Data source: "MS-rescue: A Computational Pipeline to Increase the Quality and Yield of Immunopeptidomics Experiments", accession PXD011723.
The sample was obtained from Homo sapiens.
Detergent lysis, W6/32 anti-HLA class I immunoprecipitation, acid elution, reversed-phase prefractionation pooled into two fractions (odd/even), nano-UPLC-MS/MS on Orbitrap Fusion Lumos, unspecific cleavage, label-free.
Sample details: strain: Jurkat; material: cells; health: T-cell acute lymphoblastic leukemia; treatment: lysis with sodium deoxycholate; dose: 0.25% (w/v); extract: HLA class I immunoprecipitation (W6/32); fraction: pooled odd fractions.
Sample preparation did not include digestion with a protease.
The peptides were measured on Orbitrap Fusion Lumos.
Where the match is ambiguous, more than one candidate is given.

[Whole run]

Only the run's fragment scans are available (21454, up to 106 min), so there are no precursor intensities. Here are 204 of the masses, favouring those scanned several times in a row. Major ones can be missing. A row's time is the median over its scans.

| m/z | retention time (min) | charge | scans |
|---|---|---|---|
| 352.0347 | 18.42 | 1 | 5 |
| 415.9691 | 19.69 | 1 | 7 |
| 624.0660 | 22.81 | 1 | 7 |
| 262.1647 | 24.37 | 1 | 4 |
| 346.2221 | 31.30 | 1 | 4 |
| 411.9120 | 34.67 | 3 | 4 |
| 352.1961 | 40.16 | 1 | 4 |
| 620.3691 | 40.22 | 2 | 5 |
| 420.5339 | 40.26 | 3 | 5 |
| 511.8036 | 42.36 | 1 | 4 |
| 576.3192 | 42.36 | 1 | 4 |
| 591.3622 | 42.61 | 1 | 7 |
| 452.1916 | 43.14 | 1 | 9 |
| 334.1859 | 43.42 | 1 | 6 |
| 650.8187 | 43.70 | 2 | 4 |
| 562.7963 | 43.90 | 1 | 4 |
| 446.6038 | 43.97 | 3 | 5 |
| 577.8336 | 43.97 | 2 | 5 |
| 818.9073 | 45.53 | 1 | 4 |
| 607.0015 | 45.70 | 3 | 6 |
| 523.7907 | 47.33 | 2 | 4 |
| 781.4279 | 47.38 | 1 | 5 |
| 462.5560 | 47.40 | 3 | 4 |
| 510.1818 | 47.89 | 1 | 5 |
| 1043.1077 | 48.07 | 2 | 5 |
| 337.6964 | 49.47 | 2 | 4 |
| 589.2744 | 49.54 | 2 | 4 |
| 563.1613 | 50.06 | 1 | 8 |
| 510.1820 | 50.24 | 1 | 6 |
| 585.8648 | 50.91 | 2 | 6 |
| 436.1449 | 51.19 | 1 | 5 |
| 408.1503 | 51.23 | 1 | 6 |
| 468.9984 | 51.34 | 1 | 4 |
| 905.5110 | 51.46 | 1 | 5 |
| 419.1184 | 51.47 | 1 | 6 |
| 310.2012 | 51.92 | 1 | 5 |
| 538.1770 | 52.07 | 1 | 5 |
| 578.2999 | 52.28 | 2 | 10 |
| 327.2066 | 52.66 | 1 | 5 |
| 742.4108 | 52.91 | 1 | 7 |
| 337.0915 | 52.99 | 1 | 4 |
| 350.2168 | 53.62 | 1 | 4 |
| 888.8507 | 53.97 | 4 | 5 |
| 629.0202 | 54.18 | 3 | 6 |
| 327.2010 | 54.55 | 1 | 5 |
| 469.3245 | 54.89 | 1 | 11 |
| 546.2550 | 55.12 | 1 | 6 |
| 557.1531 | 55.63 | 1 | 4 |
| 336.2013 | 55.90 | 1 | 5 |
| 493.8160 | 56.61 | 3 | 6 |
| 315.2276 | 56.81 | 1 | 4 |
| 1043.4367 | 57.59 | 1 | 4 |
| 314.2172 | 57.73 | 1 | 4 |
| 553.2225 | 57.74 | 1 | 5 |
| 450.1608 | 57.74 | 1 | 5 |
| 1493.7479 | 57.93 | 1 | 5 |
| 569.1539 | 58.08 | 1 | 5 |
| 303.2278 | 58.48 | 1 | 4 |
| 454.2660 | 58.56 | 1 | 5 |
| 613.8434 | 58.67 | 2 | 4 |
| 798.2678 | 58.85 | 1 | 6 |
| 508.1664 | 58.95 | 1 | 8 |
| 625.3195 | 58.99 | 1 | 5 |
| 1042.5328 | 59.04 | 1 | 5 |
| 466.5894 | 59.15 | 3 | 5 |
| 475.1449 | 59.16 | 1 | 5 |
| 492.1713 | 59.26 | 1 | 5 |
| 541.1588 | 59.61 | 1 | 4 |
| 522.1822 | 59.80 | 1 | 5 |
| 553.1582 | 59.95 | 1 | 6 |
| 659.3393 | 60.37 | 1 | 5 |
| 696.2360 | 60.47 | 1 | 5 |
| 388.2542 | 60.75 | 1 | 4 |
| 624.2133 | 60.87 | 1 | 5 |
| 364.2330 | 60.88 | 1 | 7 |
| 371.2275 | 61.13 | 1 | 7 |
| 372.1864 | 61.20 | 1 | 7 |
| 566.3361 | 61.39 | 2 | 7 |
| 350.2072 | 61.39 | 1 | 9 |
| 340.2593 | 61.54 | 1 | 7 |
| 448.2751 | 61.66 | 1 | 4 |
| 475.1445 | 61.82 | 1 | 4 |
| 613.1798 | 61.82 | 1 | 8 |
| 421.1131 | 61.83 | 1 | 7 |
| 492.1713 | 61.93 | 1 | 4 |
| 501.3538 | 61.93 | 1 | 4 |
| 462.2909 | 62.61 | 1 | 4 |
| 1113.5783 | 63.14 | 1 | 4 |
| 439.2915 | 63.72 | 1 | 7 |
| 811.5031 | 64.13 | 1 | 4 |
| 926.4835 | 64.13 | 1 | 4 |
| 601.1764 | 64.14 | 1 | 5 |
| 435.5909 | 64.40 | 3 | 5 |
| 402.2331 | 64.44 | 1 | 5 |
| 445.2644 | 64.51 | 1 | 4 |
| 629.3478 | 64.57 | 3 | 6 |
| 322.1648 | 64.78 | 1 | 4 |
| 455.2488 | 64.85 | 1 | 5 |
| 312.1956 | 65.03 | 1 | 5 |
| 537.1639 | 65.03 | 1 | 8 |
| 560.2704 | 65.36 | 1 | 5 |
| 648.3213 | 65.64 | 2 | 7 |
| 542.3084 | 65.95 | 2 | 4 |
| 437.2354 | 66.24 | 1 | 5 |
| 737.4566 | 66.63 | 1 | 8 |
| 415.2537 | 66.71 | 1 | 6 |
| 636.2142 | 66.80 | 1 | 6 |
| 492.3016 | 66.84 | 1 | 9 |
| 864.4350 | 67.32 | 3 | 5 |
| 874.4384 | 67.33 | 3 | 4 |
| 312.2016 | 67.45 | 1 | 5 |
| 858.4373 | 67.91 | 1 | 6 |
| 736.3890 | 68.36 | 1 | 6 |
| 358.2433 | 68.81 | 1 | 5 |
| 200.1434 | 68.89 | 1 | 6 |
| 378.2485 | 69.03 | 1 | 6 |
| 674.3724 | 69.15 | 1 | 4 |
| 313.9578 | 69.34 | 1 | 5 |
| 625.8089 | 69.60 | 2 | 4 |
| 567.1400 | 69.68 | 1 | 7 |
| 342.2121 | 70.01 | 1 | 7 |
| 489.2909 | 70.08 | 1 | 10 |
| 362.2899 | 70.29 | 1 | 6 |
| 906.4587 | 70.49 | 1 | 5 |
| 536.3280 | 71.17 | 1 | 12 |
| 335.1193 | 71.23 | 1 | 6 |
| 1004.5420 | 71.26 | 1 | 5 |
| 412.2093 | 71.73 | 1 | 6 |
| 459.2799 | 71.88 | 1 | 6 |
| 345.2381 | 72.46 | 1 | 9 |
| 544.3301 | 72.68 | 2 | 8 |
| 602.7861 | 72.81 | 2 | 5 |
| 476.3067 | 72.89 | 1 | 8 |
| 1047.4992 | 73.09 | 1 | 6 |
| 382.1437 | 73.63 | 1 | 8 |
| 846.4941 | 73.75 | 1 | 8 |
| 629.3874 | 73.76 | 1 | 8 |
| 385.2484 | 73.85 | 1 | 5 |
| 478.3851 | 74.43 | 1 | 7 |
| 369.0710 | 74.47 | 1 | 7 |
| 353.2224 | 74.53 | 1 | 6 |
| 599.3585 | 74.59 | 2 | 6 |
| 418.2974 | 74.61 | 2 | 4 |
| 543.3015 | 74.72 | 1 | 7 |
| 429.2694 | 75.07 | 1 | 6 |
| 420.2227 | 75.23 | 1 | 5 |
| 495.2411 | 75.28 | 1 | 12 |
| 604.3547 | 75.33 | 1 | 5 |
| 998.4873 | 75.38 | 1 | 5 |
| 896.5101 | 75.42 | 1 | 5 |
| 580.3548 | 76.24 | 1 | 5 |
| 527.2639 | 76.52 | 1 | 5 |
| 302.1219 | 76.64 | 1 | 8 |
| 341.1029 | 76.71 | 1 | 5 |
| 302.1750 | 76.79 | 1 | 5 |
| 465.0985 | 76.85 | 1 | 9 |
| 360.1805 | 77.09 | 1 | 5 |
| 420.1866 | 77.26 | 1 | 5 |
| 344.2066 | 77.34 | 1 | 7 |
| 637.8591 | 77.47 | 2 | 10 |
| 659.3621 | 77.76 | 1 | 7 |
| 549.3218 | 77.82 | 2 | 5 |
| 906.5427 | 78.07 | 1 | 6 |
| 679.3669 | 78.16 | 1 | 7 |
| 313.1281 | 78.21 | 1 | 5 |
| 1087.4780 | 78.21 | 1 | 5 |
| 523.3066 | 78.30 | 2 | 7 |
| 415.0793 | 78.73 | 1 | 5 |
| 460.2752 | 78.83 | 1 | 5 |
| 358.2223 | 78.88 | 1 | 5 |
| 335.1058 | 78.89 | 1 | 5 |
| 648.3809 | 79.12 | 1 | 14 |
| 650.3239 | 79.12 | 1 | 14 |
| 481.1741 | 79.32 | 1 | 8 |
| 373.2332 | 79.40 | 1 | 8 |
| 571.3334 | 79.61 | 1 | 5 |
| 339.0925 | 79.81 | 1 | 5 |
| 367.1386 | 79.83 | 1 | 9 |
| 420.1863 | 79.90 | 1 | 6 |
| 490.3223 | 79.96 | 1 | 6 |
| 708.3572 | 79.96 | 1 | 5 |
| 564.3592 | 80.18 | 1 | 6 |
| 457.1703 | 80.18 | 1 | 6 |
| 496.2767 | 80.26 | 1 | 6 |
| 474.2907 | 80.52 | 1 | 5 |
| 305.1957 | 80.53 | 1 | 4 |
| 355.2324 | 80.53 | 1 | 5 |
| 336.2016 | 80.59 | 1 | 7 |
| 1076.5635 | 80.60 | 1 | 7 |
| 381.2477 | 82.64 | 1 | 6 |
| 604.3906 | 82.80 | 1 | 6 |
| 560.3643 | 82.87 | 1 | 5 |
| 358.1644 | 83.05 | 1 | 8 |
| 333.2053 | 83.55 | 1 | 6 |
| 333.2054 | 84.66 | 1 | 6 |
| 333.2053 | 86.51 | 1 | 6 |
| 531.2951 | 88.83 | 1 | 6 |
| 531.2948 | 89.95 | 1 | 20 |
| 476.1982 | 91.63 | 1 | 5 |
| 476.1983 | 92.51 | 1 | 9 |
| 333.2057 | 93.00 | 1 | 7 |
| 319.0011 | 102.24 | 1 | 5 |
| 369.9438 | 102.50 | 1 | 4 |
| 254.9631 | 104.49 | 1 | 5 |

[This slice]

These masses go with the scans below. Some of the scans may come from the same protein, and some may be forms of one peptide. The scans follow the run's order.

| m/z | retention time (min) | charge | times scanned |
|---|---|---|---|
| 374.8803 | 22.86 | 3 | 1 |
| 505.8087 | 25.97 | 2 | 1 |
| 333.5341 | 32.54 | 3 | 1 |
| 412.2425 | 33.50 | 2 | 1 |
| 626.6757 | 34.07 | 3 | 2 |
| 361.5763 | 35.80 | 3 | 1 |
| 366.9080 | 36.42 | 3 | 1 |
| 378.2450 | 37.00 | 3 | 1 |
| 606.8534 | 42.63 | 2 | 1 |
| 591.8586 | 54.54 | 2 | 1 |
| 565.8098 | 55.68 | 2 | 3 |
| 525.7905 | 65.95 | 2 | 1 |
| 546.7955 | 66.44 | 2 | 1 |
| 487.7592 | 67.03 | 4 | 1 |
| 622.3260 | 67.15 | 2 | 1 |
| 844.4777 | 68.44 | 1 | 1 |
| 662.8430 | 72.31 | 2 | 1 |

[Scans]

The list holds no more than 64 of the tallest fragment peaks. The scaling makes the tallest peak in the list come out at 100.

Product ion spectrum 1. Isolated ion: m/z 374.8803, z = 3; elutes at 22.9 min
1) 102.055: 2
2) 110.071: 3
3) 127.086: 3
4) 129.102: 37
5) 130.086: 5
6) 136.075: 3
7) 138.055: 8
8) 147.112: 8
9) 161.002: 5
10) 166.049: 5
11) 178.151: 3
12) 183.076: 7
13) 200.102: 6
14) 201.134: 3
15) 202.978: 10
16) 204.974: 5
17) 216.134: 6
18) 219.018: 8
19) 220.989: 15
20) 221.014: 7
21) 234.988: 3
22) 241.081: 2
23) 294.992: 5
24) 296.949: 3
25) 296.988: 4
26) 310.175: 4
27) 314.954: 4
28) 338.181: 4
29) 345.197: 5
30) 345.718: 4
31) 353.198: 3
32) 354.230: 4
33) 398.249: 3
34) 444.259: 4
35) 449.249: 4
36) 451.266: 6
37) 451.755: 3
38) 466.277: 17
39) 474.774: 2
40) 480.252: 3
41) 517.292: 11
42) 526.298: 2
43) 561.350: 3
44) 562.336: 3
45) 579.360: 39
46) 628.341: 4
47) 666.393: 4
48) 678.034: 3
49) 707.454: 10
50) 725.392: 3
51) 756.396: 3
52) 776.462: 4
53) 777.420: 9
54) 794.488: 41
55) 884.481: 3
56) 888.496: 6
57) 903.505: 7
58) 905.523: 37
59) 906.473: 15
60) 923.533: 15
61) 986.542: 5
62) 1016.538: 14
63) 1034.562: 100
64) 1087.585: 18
Explained peaks: 147.112: y1 +K, 310.175: y2 +Y, 466.277: y3 +R, 579.360: y4 +I, 707.454: y5 +K, 354.230: y5^2, 794.488: y6 +S, 923.533: y7 +E, 526.298: y8^2 +Q, 200.102: b2 +AQ, 129.102: y1-H2O, 130.086: y1-NH3, 449.249: y3-NH3, 561.350: y4-H2O, 562.336: y4-NH3, 345.718: y5-NH3^2, 905.523: y7-H2O, 1034.562: y8-NH3, 517.292: y8-H2O^2, 183.076: b2-NH3, 480.252: b8-NH3^2, 216.134: SK internal, 102.055: E immonium, 136.075: Y immonium
Peptide: AQESKIRYK (99%)

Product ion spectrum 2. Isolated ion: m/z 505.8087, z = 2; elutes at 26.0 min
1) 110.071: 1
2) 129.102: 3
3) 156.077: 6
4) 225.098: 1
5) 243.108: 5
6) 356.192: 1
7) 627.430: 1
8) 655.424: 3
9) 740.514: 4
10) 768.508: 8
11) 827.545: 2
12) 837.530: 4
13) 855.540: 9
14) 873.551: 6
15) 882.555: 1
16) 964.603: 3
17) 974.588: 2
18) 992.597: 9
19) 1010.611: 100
Explained peaks: 156.077: y1 +H, 243.108: y2 +S, 356.192: y3 +L, 655.424: b5, 768.508: b6 +L, 855.540: b7 +S, 225.098: y2-H2O, 837.530: b7-H2O, 627.430: a5, 740.514: a6, 827.545: a7, 1010.611: parent, 110.071: H immonium
Peptide: REKLKLSH (60%) / RLASKVISH (15%) / other (25%)
More than one peptide fits the precursor and some of the fragments.

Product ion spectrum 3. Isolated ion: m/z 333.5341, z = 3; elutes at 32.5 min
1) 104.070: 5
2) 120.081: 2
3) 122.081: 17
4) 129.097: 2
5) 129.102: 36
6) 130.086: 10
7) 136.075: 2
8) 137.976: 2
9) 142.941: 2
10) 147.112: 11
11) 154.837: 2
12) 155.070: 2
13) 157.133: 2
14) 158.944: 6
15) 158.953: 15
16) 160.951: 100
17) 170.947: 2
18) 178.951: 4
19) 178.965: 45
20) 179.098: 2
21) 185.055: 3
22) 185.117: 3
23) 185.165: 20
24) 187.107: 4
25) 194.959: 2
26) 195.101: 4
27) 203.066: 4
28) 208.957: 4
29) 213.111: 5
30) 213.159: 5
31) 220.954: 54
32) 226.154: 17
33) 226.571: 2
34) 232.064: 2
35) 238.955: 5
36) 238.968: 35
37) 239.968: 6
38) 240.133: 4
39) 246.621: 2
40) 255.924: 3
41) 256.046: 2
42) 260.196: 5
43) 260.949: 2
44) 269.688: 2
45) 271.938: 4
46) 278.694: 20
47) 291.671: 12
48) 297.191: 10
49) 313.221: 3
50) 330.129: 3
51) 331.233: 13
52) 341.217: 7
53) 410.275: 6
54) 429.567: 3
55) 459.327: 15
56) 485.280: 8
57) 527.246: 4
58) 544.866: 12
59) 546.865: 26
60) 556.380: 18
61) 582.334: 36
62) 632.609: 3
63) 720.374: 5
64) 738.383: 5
Explained peaks: 147.112: y1 +K, 260.196: y2 +L, 331.233: y3 +A, 459.327: y4 +K, 556.380: y5 +P, 278.694: y5^2, 213.159: b2 +IV, 129.102: y1-H2O, 130.086: y1-NH3, 313.221: y3-H2O, 185.165: a2
Peptide: IVDDPKALK (99%)

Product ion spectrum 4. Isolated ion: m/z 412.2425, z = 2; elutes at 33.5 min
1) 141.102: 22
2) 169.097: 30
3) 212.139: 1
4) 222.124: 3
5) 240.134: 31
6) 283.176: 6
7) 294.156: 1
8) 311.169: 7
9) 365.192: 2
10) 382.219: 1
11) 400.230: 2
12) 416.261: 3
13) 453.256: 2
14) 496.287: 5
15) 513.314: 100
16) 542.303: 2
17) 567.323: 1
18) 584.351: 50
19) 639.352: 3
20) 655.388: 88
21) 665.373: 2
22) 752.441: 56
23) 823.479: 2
Explained peaks: 416.261: y4, 513.314: y5 +P, 584.351: y6 +A, 655.388: y7 +A, 752.441: y8 +P, 169.097: b2 +AP, 240.134: b3 +A, 311.169: b4 +A, 496.287: y5-NH3, 567.323: y6-NH3, 222.124: b3-H2O, 141.102: a2, 212.139: a3, 283.176: a4, 823.479: parent, 382.219: PGAR internal
Peptide: APAAPGARL (65%) / APAAPRLQ (15%) / APAAPGRAL (10%)
More than one peptide fits the precursor and some of the fragments.

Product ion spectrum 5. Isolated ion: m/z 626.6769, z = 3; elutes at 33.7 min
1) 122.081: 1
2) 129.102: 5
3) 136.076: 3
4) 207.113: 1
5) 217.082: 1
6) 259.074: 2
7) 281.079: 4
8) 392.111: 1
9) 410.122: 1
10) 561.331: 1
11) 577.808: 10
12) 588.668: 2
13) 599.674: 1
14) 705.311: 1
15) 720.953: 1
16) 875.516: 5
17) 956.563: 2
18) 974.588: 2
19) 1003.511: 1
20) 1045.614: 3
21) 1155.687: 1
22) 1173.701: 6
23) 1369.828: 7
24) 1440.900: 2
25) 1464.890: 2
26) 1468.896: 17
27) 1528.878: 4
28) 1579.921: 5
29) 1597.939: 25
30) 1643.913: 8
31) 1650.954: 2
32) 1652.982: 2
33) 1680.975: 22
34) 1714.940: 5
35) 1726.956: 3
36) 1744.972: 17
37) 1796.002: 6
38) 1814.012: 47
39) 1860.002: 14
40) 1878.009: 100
Explained peaks: 281.079: y2 +M[Oxidation]D, 410.122: y3 +E, 705.311: y6 +PVV, 1003.511: y9 +VAK, 1528.878: y13, 1643.913: y14 +D, 1714.940: y15 +A, 875.516: b7, 1045.614: b9 +VA, 1173.701: b10 +K, 1369.828: b12 +PV, 1468.896: b13 +V, 1597.939: b14 +E, 1744.972: b15 +M[Oxidation], 217.082: y2-CH4SO, 392.111: y3-H2O, 1464.890: y13-CH4SO, 1650.954: y15-CH4SO, 956.563: b8-H2O, 1155.687: b10-H2O, 1579.921: b14-H2O, 1680.975: b15-CH4SO, 1726.956: b15-H2O, 207.113: a2, 1440.900: a13, 1878.009: parent, 136.076: Y immonium
Peptide: YADKRIKVAKPVVEM[Oxidation]D (99%)

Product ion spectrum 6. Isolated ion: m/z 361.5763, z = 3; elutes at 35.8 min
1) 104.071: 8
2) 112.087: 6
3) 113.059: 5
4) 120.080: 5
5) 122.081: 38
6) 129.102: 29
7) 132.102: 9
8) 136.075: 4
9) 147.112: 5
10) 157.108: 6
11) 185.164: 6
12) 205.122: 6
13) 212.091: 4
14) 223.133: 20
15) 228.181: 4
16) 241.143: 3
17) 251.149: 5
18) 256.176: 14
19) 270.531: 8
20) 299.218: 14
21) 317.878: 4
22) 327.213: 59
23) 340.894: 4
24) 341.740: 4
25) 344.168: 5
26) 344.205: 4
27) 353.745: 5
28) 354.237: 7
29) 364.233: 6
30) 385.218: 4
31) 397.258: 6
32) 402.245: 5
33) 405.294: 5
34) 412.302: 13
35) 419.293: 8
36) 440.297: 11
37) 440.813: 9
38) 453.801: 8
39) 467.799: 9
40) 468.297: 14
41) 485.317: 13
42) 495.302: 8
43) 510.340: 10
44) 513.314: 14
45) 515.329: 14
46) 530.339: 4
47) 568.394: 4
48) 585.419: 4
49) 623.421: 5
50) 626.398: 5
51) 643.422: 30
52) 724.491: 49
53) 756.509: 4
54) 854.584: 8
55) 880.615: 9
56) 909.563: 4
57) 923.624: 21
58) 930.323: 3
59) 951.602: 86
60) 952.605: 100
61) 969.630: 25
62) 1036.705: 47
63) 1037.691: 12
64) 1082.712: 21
Explained peaks: 132.102: y1 +L, 515.329: y4 +RIN, 643.422: y5 +K, 756.509: y6 +I, 256.176: b2 +RV, 327.213: b3 +A, 440.297: b4 +I, 568.394: b5 +K, 724.491: b6 +R, 419.293: b7^2 +I, 626.398: y5-NH3, 120.080: b2-NH3^2, 353.745: b6-H2O^2, 354.237: b6-NH3^2, 467.799: b8-NH3^2, 228.181: a2, 299.218: a3, 412.302: a4, 1082.712: parent, 112.087: R-NH3 immonium
Peptide: RVAIKRINL (99%)

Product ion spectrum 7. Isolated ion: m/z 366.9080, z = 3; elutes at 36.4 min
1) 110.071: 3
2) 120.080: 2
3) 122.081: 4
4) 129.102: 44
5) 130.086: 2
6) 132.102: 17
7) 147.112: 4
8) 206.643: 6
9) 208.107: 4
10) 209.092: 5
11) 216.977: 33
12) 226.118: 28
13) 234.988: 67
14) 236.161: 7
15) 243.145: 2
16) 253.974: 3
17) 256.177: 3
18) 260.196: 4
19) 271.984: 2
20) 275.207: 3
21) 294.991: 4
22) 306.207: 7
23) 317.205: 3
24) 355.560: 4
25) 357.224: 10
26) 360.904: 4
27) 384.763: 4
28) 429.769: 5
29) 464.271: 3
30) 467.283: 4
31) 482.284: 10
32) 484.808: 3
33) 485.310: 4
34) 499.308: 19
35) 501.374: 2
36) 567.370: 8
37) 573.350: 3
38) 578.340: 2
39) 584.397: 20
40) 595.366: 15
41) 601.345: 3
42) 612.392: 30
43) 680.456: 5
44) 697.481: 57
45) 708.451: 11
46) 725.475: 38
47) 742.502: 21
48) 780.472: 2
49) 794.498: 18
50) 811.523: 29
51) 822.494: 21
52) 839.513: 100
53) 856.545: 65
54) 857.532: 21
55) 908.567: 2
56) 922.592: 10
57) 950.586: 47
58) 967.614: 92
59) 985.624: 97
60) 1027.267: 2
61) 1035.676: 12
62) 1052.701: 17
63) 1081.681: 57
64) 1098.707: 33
Explained peaks: 132.102: y1 +L, 260.196: y2 +K, 256.177: b2 +RV, 206.643: b3^2 +R, 499.308: b4 +S, 612.392: b5 +I, 725.475: b6 +L, 839.513: b7 +N, 967.614: b8 +K, 120.080: b2-NH3^2, 482.284: b4-NH3, 595.366: b5-NH3, 708.451: b6-NH3, 822.494: b7-NH3, 950.586: b8-NH3, 584.397: a5, 697.481: a6, 811.523: a7, 360.904: parent-H2O^3, 1098.707: parent, 357.224: RSI internal
Peptide: RVRSILNKL (99%)

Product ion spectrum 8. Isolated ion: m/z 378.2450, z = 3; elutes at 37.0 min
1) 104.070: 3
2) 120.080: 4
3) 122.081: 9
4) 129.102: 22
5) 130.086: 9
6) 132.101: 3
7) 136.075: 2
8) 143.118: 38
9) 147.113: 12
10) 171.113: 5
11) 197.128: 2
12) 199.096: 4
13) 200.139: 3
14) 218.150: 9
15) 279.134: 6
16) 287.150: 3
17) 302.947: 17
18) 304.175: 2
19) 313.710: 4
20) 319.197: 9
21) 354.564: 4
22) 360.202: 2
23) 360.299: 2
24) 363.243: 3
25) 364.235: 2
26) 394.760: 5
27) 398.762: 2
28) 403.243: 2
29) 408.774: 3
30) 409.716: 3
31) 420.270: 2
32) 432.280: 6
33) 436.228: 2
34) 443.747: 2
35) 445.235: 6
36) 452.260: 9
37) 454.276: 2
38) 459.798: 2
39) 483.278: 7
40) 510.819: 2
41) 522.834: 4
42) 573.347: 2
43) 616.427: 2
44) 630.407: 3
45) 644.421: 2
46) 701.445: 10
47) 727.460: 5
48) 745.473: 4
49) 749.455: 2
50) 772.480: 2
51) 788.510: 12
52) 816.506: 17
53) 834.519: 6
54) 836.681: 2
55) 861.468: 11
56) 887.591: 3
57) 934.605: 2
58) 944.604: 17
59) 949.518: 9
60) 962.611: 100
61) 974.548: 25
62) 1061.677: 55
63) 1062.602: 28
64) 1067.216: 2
Explained peaks: 147.113: y1 +K, 218.150: y2 +A, 319.197: y3 +T, 432.280: y4 +L, 962.611: y8, 1061.677: y9 +V, 354.564: y9^3, 171.113: b2 +AV, 573.347: b5 +FRV, 701.445: b6 +K, 129.102: y1-H2O, 130.086: y1-NH3, 200.139: y2-H2O, 944.604: y8-H2O, 522.834: y9-NH3^2, 398.762: b7-H2O^2, 143.118: a2, 304.175: FR internal, 403.243: VFR internal, 120.080: F immonium
Peptide: AVFRVKLTAK (99%)

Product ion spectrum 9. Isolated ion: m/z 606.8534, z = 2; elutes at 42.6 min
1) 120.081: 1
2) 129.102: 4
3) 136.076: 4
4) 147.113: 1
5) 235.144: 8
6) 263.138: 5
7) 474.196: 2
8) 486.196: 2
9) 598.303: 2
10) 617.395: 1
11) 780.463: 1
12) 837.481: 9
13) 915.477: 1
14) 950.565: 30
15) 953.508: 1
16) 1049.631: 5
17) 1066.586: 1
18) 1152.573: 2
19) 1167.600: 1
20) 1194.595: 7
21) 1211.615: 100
Explained peaks: 147.113: y1 +K, 617.395: y5, 780.463: y6 +Y, 837.481: y7 +G, 950.565: y8 +L, 1049.631: y9 +V, 263.138: b2 +YV, 953.508: b8, 1066.586: b9 +L, 129.102: y1-H2O, 235.144: a2, 136.076: Y immonium
Peptide: YVLGYKQTLK (99%)

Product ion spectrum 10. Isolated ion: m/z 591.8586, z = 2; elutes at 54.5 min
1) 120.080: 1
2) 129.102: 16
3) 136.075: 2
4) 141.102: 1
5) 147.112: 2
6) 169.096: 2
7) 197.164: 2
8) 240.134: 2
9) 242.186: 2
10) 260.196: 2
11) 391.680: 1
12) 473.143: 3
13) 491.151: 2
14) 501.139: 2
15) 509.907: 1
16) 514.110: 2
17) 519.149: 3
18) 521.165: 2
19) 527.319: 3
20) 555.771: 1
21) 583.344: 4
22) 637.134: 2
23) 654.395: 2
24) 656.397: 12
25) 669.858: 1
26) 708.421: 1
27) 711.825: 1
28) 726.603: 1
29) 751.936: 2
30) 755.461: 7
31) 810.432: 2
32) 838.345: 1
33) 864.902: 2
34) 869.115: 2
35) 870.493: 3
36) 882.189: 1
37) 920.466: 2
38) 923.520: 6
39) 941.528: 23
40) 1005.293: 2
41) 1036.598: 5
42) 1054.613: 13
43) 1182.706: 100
Explained peaks: 147.112: y1 +K, 260.196: y2 +L, 656.397: y6, 755.461: y7 +V, 870.493: y8 +D, 941.528: y9 +A, 1054.613: y10 +L, 242.186: b2 +KL, 527.319: b5 +ADV, 810.432: b8 +PGE, 923.520: b9 +I, 1036.598: b10 +L, 129.102: y1-H2O, 583.344: parent-NH3^2, 1182.706: parent
Peptide: KLADVPGEILK (99%)

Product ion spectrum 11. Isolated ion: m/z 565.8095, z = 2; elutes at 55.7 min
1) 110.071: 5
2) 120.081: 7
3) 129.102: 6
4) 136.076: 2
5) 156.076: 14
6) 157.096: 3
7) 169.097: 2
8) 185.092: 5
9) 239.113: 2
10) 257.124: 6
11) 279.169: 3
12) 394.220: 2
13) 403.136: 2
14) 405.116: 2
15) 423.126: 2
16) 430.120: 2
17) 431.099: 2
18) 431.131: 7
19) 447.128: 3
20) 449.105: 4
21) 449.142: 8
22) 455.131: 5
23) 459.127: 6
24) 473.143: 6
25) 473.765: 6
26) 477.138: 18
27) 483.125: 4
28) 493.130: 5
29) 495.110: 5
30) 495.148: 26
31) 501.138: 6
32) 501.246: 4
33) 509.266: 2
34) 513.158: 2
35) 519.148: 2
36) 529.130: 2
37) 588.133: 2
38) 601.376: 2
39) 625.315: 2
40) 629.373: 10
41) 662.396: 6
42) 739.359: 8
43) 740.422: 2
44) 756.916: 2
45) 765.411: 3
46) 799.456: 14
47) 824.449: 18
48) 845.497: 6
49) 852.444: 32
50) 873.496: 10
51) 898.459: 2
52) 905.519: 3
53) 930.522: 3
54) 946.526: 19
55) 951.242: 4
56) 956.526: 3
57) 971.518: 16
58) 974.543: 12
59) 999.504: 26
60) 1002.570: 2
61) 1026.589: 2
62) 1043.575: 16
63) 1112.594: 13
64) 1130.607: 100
Explained peaks: 279.169: y2 +FL, 662.396: y5 +RNL, 799.456: y6 +H, 946.526: y7 +F, 473.765: y7^2, 1043.575: y8 +P, 185.092: b2 +SP, 625.315: b5 +FHR, 739.359: b6 +N, 852.444: b7 +L, 999.504: b8 +F, 157.096: a2, 824.449: a7, 971.518: a8, 1130.607: parent, 765.411: PFHRNL internal, 110.071: H immonium, 120.081: F immonium
Peptide: SPFHRNLFL (99%)

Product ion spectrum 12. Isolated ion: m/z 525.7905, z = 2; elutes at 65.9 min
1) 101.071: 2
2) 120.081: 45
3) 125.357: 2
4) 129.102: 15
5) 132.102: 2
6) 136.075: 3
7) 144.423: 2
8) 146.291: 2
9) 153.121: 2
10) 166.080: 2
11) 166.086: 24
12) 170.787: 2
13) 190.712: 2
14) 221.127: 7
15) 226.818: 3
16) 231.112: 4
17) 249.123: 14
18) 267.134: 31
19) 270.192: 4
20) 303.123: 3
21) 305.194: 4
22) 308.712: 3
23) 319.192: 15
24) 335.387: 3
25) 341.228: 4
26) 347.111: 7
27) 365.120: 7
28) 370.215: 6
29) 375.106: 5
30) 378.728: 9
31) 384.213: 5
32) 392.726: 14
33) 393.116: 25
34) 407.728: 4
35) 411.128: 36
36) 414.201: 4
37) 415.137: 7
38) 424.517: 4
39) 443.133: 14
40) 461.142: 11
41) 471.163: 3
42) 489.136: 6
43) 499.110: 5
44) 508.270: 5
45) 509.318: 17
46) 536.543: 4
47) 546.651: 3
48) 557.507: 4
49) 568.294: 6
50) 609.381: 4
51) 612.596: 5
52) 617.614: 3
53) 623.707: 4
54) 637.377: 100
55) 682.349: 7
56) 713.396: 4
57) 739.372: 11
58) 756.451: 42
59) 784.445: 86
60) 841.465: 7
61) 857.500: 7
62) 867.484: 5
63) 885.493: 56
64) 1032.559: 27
Explained peaks: 166.086: y1 +F, 267.134: y2 +T, 414.201: y3 +F, 270.192: b2 +LR, 341.228: b3 +A, 509.318: b5 +PA, 637.377: b6 +Q, 319.192: b6^2, 784.445: b7 +F, 392.726: b7^2, 885.493: b8 +T, 249.123: y2-H2O, 384.213: b7-NH3^2, 867.484: b8-H2O, 609.381: a6, 756.451: a7, 857.500: a8, 101.071: Q immonium, 120.081: F immonium
Peptide: LRAPAQFTF (99%)

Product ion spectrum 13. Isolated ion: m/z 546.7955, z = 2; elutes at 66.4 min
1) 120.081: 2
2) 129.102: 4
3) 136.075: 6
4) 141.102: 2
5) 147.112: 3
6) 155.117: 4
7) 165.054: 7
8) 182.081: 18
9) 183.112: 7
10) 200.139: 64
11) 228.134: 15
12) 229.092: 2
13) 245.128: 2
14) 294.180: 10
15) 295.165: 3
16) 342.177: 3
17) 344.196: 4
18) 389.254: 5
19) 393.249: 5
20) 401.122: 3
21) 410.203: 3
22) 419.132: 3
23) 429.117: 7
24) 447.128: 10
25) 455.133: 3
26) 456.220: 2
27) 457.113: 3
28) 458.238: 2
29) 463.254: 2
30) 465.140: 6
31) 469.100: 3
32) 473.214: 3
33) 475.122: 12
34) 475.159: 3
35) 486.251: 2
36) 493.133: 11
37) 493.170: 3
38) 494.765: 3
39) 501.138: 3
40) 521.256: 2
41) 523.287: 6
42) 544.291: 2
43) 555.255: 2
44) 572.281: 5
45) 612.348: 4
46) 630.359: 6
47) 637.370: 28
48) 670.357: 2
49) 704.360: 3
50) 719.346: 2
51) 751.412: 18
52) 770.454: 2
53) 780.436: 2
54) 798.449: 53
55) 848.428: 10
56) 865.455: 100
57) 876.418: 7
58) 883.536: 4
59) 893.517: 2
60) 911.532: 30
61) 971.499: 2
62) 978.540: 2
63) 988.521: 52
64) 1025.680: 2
Explained peaks: 147.112: y1 +K, 294.180: y2 +F, 393.249: y3 +V, 637.370: y5 +PF, 751.412: y6 +N, 865.455: y7 +N, 978.540: y8 +I, 228.134: b2 +NI, 342.177: b3 +N, 456.220: b4 +N, 129.102: y1-H2O, 523.287: y4-NH3, 848.428: y7-NH3, 200.139: a2, 229.092: NN internal, 245.128: PF internal, 344.196: PFV internal, 458.238: NPFV internal, 473.214: NNPF internal, 120.081: F immonium
Peptide: NINNPFVFK (99%)

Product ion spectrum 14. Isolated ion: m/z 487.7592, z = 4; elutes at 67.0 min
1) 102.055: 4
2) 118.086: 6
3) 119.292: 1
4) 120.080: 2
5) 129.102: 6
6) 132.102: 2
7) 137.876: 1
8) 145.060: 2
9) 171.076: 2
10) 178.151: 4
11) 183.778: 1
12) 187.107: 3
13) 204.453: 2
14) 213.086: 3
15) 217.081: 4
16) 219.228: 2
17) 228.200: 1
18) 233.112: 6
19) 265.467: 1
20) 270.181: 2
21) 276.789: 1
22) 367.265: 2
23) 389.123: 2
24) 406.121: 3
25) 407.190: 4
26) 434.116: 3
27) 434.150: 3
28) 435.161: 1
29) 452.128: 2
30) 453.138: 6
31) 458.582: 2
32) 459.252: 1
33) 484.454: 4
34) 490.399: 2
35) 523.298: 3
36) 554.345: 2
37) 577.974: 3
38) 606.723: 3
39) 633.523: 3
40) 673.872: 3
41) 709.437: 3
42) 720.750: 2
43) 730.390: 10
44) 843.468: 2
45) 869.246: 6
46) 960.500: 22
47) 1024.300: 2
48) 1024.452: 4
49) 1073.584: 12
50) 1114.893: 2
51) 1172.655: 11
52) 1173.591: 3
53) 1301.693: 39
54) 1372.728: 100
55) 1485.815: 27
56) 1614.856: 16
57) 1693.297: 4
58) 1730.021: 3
Explained peaks: 118.086: y1 +V, 233.112: y2 +D, 960.500: b9, 1073.584: b10 +I, 1172.655: b11 +V, 1301.693: b12 +E, 1372.728: b13 +A, 1485.815: b14 +L, 1614.856: b15 +E, 217.081: TD internal, 102.055: E immonium
Peptide: PKDRPSAAHIVEALETDV (95%)

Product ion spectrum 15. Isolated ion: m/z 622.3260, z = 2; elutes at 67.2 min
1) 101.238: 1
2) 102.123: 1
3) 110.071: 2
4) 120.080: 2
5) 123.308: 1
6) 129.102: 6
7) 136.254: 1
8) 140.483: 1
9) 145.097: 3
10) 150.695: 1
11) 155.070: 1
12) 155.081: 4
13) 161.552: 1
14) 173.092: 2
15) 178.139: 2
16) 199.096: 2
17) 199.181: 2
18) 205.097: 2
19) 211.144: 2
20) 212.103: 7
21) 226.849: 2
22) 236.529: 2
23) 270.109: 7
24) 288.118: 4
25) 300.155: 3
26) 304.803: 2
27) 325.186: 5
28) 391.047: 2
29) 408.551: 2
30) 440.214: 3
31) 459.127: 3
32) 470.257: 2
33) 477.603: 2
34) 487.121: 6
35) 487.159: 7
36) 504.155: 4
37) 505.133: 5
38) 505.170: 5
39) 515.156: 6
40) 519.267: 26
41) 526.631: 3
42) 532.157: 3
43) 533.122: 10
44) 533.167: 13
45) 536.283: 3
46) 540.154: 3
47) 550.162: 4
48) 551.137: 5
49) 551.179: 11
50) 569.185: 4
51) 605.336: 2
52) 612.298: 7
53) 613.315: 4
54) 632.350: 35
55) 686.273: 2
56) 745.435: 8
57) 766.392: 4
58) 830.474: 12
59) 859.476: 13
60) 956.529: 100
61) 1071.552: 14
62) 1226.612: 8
Explained peaks: 205.097: y1 +W, 519.267: y4 +GRT, 632.350: y5 +L, 745.435: y6 +I, 859.476: y7 +N, 956.529: y8 +P, 1071.552: y9 +D, 536.283: y9^2, 173.092: b2 +AT, 288.118: b3 +D, 612.298: b6 +PNI, 470.257: y8-NH3^2, 155.081: b2-H2O, 270.109: b3-H2O, 145.097: a2, 613.315: parent-H2O^2, 212.103: PN internal, 325.186: PNI internal, 440.214: DPNI internal
Peptide: ATDPNILGRTW (99%)

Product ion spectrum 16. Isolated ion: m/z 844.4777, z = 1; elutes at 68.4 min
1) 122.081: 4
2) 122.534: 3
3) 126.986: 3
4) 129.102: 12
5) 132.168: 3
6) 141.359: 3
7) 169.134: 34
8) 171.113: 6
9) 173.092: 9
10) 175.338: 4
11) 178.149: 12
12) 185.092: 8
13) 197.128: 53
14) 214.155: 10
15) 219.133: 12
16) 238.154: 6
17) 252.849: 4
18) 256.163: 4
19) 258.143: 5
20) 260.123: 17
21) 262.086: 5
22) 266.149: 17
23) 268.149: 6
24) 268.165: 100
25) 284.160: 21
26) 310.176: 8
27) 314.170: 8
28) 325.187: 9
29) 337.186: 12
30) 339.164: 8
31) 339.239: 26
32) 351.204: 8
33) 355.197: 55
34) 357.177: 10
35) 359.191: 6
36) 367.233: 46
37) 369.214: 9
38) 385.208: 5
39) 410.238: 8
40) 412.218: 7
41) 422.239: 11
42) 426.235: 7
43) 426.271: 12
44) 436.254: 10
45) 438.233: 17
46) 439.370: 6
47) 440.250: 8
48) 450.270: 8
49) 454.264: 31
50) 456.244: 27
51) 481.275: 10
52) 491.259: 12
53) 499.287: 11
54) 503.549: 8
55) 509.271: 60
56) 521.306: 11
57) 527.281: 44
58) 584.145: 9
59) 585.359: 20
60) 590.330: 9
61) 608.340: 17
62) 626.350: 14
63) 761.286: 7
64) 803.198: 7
Explained peaks: 219.133: y2 +SL, 585.359: y6, 173.092: b2 +TA, 260.123: b3 +S, 357.177: b4 +P, 456.244: b5 +V, 527.281: b6 +A, 626.350: b7 +V, 339.164: b4-H2O, 438.233: b5-H2O, 509.271: b6-H2O, 608.340: b7-H2O, 499.287: a6, 258.143: AVS internal, 266.149: SPV-H2O internal, 268.165: PVA internal, 284.160: SPV internal, 355.197: ASPV internal, 367.233: PVAV internal, 454.264: PVAVS internal
Peptide: TASPVAVSL (99%)

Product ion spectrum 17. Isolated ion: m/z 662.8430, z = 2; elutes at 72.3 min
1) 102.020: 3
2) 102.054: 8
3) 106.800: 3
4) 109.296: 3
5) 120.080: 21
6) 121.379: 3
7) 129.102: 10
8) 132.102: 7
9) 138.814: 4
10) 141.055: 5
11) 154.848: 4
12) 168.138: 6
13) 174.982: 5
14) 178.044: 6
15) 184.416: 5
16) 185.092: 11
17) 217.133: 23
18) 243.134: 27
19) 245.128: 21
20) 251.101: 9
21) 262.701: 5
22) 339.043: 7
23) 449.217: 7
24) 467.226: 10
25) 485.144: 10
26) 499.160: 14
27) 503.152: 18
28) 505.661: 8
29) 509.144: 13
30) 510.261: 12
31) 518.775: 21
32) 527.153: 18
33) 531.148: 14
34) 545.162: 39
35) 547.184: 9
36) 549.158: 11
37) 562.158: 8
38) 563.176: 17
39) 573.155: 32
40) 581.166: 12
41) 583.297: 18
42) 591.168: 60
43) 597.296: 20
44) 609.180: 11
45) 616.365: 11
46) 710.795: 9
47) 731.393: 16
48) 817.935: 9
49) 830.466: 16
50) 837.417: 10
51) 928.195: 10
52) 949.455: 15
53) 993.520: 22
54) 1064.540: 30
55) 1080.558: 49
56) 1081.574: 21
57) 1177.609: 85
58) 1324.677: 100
Explained peaks: 132.102: y1 +L, 616.365: y5, 731.393: y6 +D, 830.466: y7 +V, 993.520: y8 +Y, 1080.558: y9 +S, 1177.609: y10 +P, 245.128: b2 +FP, 837.417: b7, 1064.540: b9 +NL, 597.296: b10^2 +E, 243.134: y2-H2O, 467.226: b8-H2O^2, 217.133: a2, 1324.677: parent, 102.054: E immonium, 120.080: F immonium
Peptide: FPSYVDKNLEL (99%)

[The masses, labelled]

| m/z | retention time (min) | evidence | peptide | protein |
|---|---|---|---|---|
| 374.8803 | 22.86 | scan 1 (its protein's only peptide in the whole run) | AQESKIRYK | ESYT2 (rests on one peptide) |
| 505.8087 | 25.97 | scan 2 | REKLKLSH (uncertain) | - |
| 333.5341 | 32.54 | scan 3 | IVDDPKALK | STK39 |
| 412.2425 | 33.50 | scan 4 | APAAPGARL (uncertain) | - |
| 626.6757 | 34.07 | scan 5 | YADKRIKVAKPVVEM[Oxidation]D | IDH2 |
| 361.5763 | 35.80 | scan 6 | RVAIKRINL | STK39 |
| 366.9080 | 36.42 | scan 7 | RVRSILNKL | EIF4G1 |
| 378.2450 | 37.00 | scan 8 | AVFRVKLTAK | TMEM131 |
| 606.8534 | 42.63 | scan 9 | YVLGYKQTLK | RPL30 |
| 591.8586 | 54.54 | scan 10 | KLADVPGEILK | MSH3 |
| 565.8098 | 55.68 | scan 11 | SPFHRNLFL | DYNC2I2 |
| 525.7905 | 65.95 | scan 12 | LRAPAQFTF | DYNC2I2 |
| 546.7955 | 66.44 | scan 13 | NINNPFVFK | CPSF3 |
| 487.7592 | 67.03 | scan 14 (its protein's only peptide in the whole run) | PKDRPSAAHIVEALETDV | PBK (rests on one peptide) |
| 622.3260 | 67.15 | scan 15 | ATDPNILGRTW | PRKDC |
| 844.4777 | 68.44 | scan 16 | TASPVAVSL | PCM1 |
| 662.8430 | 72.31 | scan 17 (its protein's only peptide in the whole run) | FPSYVDKNLEL | TSTD2 (rests on one peptide) |

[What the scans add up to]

- Scans 3 and 6: 2 peptides of STE20/SPS1-related proline-alanine-rich protein kinase (STK39, Q9UEW8). These scans cover residues 88-96 and 507-515 of its 545 residues.
- Scans 11 and 12: 2 peptides of Cytoplasmic dynein 2 intermediate chain 2 (DYNC2I2, Q96EX3). These scans cover residues 380-388 and 401-409 of its 536 residues.